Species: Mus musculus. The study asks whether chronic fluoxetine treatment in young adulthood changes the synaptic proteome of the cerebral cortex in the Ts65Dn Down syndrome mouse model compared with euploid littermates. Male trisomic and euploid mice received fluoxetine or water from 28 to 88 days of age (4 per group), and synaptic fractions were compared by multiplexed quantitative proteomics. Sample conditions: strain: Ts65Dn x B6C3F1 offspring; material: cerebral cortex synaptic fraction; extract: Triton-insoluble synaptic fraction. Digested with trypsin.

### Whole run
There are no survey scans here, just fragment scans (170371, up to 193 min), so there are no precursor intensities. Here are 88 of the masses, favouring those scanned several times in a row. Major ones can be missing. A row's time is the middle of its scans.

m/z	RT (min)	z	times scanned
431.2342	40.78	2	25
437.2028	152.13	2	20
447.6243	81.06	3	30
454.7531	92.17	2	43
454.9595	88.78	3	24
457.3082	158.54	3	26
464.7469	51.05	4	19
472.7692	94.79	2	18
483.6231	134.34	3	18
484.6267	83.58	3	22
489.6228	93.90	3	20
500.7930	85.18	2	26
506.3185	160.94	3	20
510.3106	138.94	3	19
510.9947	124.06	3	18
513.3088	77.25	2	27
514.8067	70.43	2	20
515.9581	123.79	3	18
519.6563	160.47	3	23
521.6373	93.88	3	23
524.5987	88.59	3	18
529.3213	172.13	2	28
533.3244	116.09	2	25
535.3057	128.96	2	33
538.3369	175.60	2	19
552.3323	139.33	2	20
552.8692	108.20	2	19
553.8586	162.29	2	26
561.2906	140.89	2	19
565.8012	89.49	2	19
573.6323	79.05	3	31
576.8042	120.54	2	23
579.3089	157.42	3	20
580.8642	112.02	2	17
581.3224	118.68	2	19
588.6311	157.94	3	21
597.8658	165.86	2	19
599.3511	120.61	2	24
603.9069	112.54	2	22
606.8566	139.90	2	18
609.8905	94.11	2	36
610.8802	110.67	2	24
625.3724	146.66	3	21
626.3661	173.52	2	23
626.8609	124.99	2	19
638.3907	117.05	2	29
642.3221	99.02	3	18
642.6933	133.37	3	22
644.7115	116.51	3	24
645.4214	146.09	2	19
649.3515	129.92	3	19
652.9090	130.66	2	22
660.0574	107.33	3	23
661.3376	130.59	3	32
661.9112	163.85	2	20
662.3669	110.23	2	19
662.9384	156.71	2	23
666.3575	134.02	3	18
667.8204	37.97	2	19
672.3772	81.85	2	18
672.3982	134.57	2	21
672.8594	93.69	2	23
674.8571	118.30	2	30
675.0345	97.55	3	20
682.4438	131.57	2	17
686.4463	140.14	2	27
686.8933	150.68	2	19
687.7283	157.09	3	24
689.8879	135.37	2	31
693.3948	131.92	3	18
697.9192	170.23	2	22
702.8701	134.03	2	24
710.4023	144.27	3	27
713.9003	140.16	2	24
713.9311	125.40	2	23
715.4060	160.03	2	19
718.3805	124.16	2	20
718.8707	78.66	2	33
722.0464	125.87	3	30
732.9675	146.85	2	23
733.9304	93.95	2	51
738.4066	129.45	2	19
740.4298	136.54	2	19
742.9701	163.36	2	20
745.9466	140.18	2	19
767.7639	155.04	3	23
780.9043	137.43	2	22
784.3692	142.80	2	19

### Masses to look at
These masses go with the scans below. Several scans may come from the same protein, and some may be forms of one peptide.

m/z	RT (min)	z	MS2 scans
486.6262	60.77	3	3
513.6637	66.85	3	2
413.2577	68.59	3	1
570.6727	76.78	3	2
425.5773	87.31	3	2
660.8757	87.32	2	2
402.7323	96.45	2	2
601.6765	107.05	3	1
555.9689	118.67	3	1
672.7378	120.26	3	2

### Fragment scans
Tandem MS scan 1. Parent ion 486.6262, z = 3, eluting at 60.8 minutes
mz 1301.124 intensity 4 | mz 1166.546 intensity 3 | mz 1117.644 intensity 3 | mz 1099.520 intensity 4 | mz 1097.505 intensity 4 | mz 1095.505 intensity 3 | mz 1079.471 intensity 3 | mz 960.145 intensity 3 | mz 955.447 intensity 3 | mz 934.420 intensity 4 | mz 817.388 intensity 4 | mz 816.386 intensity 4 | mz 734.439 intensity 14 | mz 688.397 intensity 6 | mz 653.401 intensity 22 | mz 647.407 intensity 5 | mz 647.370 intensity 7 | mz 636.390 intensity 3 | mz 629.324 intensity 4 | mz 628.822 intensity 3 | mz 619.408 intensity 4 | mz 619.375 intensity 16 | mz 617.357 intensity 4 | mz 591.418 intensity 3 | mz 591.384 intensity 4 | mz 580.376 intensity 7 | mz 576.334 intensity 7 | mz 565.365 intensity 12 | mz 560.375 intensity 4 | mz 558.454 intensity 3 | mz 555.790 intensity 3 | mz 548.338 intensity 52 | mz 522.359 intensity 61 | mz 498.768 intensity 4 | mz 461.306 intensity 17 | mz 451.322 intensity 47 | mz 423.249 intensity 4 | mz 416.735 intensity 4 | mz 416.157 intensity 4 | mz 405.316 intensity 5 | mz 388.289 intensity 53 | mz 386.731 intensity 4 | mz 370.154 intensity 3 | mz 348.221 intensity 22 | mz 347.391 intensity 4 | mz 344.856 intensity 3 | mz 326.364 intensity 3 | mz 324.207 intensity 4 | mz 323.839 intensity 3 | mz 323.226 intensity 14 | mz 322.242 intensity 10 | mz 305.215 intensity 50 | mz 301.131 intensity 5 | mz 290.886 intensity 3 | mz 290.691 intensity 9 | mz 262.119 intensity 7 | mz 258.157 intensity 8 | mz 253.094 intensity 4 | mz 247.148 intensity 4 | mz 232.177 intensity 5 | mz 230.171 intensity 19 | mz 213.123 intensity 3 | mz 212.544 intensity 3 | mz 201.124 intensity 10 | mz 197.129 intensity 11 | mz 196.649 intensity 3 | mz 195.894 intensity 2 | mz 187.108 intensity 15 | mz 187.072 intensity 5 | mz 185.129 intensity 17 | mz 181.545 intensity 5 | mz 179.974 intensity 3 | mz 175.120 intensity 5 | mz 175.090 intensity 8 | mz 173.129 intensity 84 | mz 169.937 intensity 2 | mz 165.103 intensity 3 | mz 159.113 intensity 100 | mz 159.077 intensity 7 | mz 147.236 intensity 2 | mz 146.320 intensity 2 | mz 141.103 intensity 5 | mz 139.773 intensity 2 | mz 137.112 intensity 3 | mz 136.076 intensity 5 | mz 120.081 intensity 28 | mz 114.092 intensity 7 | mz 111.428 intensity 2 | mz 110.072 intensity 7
First choice: SVK[+304.2071]DAMAK[+304.2071] (0.99)
From: Reticulon-4 (Rtn4, Q99P72)
Explained peaks: 451.32 y1; 522.36 y2; 653.40 y3; 636.39 y6^2; 187.11 b2; 619.41 b3; 734.44 b4; 159.11 a2; 591.42 a3; 619.38 K[+304.2071]DA internal; 647.41 VK[+304.2071]D internal; 305.22 whole tag

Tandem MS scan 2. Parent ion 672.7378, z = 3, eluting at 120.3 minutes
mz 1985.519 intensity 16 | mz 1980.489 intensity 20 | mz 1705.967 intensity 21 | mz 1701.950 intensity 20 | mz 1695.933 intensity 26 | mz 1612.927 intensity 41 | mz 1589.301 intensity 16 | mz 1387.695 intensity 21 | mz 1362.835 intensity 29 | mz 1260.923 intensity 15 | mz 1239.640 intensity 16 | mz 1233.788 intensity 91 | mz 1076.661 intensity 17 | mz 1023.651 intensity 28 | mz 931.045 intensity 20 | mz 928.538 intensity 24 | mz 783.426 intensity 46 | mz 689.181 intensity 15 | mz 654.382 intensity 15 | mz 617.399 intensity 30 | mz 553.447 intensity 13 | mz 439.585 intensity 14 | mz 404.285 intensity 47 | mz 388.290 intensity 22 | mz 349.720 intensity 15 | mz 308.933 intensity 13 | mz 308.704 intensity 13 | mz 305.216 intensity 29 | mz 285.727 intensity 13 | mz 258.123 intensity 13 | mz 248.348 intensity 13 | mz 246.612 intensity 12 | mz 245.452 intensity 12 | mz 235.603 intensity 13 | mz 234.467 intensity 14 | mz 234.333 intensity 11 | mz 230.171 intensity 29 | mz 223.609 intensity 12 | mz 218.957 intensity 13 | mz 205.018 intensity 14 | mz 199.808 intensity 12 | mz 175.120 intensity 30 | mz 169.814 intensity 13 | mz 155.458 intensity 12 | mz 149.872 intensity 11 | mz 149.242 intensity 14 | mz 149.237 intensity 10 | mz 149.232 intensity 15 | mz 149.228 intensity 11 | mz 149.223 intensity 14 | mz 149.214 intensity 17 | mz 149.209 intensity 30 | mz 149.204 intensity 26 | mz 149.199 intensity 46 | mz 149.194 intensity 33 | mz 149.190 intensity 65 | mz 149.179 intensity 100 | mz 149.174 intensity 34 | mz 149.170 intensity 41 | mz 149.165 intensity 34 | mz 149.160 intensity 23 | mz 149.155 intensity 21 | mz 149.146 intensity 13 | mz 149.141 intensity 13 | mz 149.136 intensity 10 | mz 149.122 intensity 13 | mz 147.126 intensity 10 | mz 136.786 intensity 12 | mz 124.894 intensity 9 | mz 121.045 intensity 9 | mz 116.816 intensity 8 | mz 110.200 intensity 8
First choice: [+304.2071]-VSYEPITTTLK[+304.2071]R (0.90)
From: Sodium channel protein type 2 subunit alpha (Scn2a, B1AWN6) (or a close relative)
Explained peaks: 175.12 y1; 1023.65 y6; 1233.79 y8; 617.40 y8^2; 1362.84 y9; 1612.93 y11; 404.29 b1; 654.38 b3; 783.43 b4; 305.22 whole tag

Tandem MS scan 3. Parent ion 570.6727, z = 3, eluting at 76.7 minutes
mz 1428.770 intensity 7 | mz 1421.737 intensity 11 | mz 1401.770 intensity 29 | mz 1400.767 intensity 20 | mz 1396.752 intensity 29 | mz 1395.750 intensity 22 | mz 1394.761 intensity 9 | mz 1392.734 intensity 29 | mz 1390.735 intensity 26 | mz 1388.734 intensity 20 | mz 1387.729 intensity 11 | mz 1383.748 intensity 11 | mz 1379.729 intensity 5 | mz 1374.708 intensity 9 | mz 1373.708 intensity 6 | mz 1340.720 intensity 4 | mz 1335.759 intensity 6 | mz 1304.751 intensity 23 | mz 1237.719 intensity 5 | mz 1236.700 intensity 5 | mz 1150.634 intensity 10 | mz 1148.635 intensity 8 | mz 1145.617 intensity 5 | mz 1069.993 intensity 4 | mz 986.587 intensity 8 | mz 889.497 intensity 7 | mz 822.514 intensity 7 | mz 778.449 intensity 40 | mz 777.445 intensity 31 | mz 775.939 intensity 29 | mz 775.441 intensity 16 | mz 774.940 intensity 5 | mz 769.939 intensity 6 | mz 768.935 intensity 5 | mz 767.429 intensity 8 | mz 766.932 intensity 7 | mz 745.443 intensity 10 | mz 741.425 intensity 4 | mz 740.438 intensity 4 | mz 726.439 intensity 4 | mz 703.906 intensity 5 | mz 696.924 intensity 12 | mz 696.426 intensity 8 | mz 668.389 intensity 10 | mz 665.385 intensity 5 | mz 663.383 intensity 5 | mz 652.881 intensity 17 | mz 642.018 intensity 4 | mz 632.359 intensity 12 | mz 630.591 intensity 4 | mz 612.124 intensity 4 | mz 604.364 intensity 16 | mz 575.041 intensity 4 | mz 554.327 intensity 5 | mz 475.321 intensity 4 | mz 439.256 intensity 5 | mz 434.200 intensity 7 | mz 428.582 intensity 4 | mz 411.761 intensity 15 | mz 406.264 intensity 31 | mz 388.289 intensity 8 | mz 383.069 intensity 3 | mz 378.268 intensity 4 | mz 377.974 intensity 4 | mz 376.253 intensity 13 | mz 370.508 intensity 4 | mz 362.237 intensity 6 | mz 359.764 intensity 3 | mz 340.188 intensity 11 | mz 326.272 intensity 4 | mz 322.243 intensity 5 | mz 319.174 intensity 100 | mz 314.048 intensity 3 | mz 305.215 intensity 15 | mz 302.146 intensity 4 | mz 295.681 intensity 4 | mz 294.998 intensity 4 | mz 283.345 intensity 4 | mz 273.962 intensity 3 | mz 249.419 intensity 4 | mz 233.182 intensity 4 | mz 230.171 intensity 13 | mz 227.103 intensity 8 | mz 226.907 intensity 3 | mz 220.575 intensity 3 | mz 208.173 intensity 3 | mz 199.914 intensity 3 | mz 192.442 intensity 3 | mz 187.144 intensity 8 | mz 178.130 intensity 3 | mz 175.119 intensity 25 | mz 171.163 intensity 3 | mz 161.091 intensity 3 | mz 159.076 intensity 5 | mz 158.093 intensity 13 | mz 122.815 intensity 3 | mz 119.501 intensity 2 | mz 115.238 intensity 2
First choice: [+304.2071]-TPELVK[+304.2071]DGSR (0.98)
From: Reticulon-4 (Rtn4, Q99P72)
Explained peaks: 175.12 y1; 319.17 y3; 434.20 y4; 1304.75 y9; 652.88 y9^2; 406.26 b1; 632.36 b3; 745.44 b4; 696.43 b7^2; 158.09 y1-17; 302.15 y3-17; 378.27 a1; 475.32 a2; 604.36 a3; 340.19 PEL internal; 439.26 PELV internal; 986.59 PELVK[+304.2071]D internal; 305.22 whole tag; 696.92 b7^2 iso1

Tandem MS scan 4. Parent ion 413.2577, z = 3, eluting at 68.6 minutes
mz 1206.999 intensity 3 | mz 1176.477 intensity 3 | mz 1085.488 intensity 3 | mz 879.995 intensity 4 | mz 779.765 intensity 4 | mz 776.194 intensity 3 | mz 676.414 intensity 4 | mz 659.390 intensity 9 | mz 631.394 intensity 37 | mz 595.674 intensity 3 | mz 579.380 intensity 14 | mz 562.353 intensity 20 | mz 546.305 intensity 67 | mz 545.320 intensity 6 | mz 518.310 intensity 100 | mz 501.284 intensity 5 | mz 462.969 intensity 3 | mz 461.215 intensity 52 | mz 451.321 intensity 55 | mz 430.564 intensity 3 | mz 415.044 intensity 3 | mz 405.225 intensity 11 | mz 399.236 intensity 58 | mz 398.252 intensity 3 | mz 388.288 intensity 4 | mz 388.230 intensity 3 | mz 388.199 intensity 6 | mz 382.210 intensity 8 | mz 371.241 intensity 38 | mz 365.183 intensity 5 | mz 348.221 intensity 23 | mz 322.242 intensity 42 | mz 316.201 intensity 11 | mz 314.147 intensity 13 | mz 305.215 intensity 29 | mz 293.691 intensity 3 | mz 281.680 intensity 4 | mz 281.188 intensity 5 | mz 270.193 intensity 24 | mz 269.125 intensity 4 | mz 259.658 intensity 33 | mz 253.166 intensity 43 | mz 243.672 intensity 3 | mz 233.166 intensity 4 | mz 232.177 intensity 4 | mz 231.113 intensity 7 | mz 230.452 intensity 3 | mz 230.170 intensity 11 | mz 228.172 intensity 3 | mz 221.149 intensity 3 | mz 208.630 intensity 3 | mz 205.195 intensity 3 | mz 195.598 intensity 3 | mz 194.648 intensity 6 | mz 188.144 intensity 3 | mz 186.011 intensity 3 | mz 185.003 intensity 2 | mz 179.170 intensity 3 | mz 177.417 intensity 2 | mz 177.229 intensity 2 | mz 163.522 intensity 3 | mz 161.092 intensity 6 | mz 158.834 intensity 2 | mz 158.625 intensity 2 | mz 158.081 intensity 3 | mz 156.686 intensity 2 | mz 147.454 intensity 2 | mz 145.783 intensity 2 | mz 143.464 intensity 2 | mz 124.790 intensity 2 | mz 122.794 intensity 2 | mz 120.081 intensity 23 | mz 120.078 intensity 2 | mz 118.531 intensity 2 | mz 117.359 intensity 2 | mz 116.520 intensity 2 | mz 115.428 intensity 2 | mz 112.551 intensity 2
First choice: IREFIQK[+304.2071] (0.50); or IREFLQK[+304.2071] (0.50)
From: Sodium channel protein type 2 subunit alpha (Scn2a, B1AWN6) (or a close relative)
Explained peaks, taking the likeliest candidate: 451.32 y1; 579.38 y2; 270.19 b2; 399.24 b3; 546.31 b4; 659.39 b5; 562.35 y2-17; 281.68 y2-17^2; 253.17 b2-17; 382.21 b3-17; 371.24 a3; 518.31 a4; 631.39 a5; 120.08 imm(F); 305.22 whole tag

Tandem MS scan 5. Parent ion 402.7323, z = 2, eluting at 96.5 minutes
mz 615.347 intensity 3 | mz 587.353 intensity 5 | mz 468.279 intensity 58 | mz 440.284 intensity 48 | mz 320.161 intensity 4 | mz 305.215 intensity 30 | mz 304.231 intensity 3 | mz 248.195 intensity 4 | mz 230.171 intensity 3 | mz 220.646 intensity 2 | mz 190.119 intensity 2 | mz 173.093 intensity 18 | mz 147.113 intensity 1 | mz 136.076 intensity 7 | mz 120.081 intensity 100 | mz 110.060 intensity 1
First choice: unassigned

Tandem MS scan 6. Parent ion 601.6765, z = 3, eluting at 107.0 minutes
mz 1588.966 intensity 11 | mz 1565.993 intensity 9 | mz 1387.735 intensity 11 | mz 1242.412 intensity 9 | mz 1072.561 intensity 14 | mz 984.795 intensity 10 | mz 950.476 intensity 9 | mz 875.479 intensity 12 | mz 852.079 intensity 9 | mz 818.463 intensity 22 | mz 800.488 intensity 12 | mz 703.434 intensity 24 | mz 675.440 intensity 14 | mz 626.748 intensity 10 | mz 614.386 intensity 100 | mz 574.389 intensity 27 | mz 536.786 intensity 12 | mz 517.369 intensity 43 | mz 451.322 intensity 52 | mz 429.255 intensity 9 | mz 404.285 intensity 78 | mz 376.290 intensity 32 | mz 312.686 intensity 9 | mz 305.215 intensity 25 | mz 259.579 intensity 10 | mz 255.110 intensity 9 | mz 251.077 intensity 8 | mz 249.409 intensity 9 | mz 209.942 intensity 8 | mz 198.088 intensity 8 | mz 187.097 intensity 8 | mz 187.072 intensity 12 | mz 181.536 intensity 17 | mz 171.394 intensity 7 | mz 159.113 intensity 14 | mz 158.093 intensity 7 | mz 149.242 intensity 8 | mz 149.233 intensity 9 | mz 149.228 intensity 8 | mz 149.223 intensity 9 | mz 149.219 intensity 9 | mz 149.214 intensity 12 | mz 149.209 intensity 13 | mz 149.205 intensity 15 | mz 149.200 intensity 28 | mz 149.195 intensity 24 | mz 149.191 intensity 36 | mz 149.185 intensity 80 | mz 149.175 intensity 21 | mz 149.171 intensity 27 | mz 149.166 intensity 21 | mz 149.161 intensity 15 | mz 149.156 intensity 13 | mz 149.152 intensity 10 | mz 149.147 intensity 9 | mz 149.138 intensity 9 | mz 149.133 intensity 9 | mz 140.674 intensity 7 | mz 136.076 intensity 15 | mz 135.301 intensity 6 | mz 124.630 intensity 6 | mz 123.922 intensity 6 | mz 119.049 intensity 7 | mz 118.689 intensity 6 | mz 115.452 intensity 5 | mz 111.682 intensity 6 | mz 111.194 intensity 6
First choice: [+304.2071]-VIGEDGQSVYK[+304.2071] (0.99)
From: Serine/threonine-protein kinase TBK1 (Tbk1, Q9WUN2)
Explained peaks: 451.32 y1; 614.39 y2; 800.49 y4; 404.29 b1; 517.37 b2; 574.39 b3; 703.43 b4; 818.46 b5; 875.48 b6; 1072.56 b8-18; 376.29 a1; 675.44 a4; 136.08 imm(Y); 305.22 whole tag

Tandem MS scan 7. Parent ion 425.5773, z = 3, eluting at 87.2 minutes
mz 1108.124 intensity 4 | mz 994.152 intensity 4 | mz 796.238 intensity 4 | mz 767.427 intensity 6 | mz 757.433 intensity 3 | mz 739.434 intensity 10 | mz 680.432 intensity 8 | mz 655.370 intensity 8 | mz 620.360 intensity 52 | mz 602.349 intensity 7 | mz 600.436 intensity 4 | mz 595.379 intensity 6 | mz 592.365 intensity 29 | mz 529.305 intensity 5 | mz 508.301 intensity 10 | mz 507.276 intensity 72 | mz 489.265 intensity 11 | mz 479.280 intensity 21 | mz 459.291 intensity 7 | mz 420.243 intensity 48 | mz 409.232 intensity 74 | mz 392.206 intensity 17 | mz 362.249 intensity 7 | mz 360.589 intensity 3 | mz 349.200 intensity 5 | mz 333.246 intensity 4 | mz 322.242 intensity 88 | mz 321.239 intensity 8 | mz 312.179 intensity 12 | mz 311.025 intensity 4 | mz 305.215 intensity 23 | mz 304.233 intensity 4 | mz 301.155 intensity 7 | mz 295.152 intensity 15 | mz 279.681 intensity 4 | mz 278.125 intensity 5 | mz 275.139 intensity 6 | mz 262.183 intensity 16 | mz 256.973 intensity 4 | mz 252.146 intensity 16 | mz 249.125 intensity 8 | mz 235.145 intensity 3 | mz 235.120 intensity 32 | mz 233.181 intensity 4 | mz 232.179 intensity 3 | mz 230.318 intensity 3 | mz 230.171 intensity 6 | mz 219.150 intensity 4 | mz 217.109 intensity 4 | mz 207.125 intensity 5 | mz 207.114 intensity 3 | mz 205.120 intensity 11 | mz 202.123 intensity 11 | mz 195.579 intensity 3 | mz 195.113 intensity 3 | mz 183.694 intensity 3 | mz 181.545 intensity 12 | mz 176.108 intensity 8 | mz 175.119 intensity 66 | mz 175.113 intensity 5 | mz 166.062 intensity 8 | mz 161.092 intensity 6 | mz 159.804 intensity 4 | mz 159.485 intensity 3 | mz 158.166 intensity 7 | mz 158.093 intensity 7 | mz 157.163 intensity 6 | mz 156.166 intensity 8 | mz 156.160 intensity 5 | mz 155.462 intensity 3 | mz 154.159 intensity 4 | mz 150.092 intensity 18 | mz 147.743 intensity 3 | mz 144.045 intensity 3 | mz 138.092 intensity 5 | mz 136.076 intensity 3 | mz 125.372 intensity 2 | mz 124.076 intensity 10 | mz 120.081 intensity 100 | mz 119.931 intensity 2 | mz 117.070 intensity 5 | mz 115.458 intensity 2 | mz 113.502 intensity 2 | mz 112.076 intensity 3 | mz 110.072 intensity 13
First choice: [+304.2071]-DSLFVPHR (0.99)
From: Sodium channel protein type 2 subunit alpha (Scn2a, B1AWN6) (or a close relative)
Explained peaks: 175.12 y1; 312.18 y2; 409.23 y3; 205.12 y3^2; 508.30 y4; 655.37 y5; 420.24 b1; 507.28 b2; 620.36 b3; 767.43 b4; 158.09 y1-17; 295.15 y2-17; 392.21 y3-17; 489.27 b2-18; 602.35 b3-18; 479.28 a2; 592.37 a3; 739.43 a4; 207.13 PH-28 internal; 235.12 PH internal; 110.07 imm(H); 120.08 imm(F); 305.22 whole tag

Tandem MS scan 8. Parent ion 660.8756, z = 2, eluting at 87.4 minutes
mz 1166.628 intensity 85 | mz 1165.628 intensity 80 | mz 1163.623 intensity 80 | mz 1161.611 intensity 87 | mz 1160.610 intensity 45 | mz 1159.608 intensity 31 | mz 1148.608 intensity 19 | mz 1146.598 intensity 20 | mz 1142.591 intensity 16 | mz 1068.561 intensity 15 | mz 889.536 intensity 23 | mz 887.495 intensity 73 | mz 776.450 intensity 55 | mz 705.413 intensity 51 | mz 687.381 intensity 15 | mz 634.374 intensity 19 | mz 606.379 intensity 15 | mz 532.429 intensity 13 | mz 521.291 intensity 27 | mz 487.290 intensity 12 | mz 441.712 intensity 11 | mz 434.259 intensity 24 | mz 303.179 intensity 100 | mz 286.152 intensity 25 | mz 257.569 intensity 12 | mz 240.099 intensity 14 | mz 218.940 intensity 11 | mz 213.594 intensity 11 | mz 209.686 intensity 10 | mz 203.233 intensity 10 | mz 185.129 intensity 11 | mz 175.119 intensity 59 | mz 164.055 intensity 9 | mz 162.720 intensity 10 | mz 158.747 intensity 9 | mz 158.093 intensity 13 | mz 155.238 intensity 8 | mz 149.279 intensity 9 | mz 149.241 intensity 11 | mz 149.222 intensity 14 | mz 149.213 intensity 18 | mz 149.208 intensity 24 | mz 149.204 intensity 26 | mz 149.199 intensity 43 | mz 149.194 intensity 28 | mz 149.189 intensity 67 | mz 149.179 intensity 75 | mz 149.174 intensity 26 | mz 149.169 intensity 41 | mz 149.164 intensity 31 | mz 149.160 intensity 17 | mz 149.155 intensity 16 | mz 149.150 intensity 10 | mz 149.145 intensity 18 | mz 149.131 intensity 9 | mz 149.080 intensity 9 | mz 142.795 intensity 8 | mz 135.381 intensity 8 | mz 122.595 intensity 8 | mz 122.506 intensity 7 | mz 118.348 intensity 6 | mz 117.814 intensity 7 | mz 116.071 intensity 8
First choice: [+304.2071]-ESLAAIEQR (0.99)
From: Sodium channel protein type 2 subunit alpha (Scn2a, B1AWN6) (or a close relative)
Explained peaks: 175.12 y1; 303.18 y2; 687.38 y6; 887.50 y8; 434.26 b1; 521.29 b2; 634.37 b3; 705.41 b4; 776.45 b5; 889.54 b6; 158.09 y1-17; 286.15 y2-17; 606.38 a3

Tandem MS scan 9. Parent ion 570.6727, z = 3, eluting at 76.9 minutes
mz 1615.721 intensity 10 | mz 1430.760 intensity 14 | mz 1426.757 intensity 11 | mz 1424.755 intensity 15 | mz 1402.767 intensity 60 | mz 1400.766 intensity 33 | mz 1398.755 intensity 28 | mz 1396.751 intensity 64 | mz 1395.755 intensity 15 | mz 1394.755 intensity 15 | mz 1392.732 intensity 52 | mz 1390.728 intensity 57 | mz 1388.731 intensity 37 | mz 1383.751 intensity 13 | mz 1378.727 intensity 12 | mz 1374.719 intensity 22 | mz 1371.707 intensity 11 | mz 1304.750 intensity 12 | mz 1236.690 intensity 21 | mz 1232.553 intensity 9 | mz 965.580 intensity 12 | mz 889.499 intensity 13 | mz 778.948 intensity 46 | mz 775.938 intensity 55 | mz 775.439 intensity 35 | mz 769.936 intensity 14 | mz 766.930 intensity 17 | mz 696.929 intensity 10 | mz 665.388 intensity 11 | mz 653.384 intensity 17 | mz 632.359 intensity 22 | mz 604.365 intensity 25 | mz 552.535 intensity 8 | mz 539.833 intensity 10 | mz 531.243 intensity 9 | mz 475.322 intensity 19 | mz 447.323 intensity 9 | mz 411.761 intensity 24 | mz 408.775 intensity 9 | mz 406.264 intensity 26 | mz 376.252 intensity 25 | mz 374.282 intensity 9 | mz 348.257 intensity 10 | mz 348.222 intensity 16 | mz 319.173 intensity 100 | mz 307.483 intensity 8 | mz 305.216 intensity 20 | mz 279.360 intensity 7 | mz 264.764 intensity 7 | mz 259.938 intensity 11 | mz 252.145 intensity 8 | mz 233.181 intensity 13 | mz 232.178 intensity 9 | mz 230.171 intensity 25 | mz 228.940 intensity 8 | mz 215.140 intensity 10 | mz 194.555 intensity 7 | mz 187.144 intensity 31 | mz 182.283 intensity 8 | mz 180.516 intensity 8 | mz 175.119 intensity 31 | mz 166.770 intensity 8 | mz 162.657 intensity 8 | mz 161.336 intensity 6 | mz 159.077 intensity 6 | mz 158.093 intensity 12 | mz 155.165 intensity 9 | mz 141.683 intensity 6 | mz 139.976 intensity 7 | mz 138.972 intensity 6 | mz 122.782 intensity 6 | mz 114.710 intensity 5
Same precursor as scan 3 and at about the same time. Recurring here: that scan's b1, b3, y1, y3 and y9.
First choice: [+304.2071]-TPELVK[+304.2071]DGSR (0.95)
From: Reticulon-4 (Rtn4, Q99P72)
Explained peaks: 175.12 y1; 319.17 y3; 965.58 y6; 539.83 y7^2; 1304.75 y9; 406.26 b1; 632.36 b3; 158.09 y1-17; 475.32 a2; 604.37 a3; 305.22 whole tag

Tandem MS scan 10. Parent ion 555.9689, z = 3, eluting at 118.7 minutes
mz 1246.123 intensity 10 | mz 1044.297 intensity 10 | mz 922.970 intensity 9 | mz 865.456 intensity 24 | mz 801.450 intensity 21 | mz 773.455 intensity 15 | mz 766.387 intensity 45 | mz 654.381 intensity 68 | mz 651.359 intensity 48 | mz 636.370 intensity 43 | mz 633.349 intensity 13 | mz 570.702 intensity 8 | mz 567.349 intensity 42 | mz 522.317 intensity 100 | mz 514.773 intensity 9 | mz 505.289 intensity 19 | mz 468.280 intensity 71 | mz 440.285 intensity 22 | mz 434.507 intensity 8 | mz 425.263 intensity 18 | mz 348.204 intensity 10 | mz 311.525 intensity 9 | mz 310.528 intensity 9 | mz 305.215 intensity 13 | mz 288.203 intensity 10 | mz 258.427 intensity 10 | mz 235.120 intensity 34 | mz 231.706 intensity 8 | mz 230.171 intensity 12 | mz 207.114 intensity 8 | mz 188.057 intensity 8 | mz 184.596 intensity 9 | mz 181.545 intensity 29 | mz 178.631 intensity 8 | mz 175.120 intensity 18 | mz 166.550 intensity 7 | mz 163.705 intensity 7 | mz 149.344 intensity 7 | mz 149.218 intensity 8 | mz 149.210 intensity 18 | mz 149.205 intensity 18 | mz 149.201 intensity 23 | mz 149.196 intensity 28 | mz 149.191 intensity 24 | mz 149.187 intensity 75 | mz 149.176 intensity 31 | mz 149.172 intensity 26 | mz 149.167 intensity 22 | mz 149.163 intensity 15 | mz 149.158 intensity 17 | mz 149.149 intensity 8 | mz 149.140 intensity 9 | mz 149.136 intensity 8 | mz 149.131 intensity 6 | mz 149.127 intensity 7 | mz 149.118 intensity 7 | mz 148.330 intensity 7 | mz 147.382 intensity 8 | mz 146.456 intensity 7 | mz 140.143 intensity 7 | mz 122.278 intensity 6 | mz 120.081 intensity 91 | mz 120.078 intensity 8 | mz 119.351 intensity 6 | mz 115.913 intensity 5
First choice: [+304.2071]-YVSFVDEPHIR (0.99)
From: P2X purinoceptor 7 (P2rx7, Q9Z1M0)
Explained peaks: 175.12 y1; 288.20 y2; 425.26 y3; 522.32 y4; 651.36 y5; 766.39 y6; 865.46 y7; 468.28 b1; 567.35 b2; 654.38 b3; 801.45 b4; 505.29 y4-17; 633.35 y5-18; 636.37 b3-18; 440.29 a1; 773.46 a4; 235.12 PH internal; 348.20 PHI internal; 120.08 imm(F); 305.22 whole tag

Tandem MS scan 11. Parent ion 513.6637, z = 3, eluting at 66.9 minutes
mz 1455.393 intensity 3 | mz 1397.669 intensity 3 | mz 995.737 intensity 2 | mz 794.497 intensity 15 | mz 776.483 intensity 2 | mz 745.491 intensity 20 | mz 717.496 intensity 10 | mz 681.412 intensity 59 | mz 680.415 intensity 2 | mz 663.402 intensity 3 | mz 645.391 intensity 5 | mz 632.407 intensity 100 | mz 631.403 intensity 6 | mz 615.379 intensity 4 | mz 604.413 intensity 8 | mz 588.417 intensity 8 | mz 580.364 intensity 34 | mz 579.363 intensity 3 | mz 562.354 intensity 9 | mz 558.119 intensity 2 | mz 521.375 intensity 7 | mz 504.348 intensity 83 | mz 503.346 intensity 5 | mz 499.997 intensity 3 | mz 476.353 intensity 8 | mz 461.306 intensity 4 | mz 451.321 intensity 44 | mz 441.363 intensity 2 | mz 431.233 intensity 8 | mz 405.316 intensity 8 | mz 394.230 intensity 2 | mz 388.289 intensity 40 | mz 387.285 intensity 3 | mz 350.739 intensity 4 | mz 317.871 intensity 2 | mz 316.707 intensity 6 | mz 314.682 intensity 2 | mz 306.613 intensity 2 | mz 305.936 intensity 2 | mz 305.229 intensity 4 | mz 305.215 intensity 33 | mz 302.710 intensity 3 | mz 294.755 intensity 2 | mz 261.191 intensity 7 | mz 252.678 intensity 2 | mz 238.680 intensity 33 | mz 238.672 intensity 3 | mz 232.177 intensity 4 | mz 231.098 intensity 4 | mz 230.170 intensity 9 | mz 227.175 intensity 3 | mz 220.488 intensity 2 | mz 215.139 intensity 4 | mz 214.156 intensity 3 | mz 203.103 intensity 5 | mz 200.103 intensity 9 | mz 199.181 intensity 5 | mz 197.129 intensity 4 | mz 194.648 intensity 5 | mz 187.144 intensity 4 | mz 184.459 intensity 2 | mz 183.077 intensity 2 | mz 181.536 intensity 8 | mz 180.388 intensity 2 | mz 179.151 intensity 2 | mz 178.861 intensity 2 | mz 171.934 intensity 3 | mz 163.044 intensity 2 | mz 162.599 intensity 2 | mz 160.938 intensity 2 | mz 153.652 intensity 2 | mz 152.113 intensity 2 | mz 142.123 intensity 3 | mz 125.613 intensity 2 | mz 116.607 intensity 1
First choice: K[+304.2071]AQIITEK[+304.2071] (0.90)
From: Reticulon-4 (Rtn4, Q99P72)
Explained peaks: 451.32 y1; 580.36 y2; 681.41 y3; 794.50 y4; 504.35 b2; 252.68 b2^2; 632.41 b3; 316.71 b3^2; 745.49 b4; 562.35 y2-18; 663.40 y3-18; 776.48 y4-18; 615.38 b3-17; 405.32 a1; 476.35 a2; 604.41 a3; 717.50 a4; 187.14 IT-28 internal; 197.13 IT-18 internal; 199.18 II-28 internal; 200.10 AQ internal; 203.10 TE-28 internal; 215.14 IT internal; 227.18 II internal; 231.10 TE internal; 305.22 whole tag

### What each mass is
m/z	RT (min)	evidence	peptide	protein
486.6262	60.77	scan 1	SVK[+304.2071]DAMAK[+304.2071]	Rtn4
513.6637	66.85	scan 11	K[+304.2071]AQIITEK[+304.2071]	Rtn4
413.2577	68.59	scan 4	IREFIQK[+304.2071] (I or L uncertain)	Scn2a (or a close relative)
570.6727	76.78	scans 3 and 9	[+304.2071]-TPELVK[+304.2071]DGSR	Rtn4
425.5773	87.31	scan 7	[+304.2071]-DSLFVPHR	Scn2a (or a close relative)
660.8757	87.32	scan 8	[+304.2071]-ESLAAIEQR	Scn2a (or a close relative)
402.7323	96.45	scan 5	not assigned	-
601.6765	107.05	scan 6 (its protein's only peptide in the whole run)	[+304.2071]-VIGEDGQSVYK[+304.2071]	Tbk1 (rests on one peptide)
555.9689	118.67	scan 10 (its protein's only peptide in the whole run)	[+304.2071]-YVSFVDEPHIR	P2rx7 (rests on one peptide)
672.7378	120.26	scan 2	[+304.2071]-VSYEPITTTLK[+304.2071]R	Scn2a (or a close relative)

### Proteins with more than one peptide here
- Scans 1, 3, 9 and 11: 3 peptides of Reticulon-4 (Rtn4, Q99P72). These scans cover residues 430-439, 480-487 and 1142-1149 of its 1162 residues.
- Scans 2, 4, 7 and 8: 4 peptides of Sodium channel protein type 2 subunit alpha (Scn2a, B1AWN6). These scans cover residues 20-28, 609-616, 1022-1028 and 1892-1903 of its 2006 residues. Each could also come from a close relative.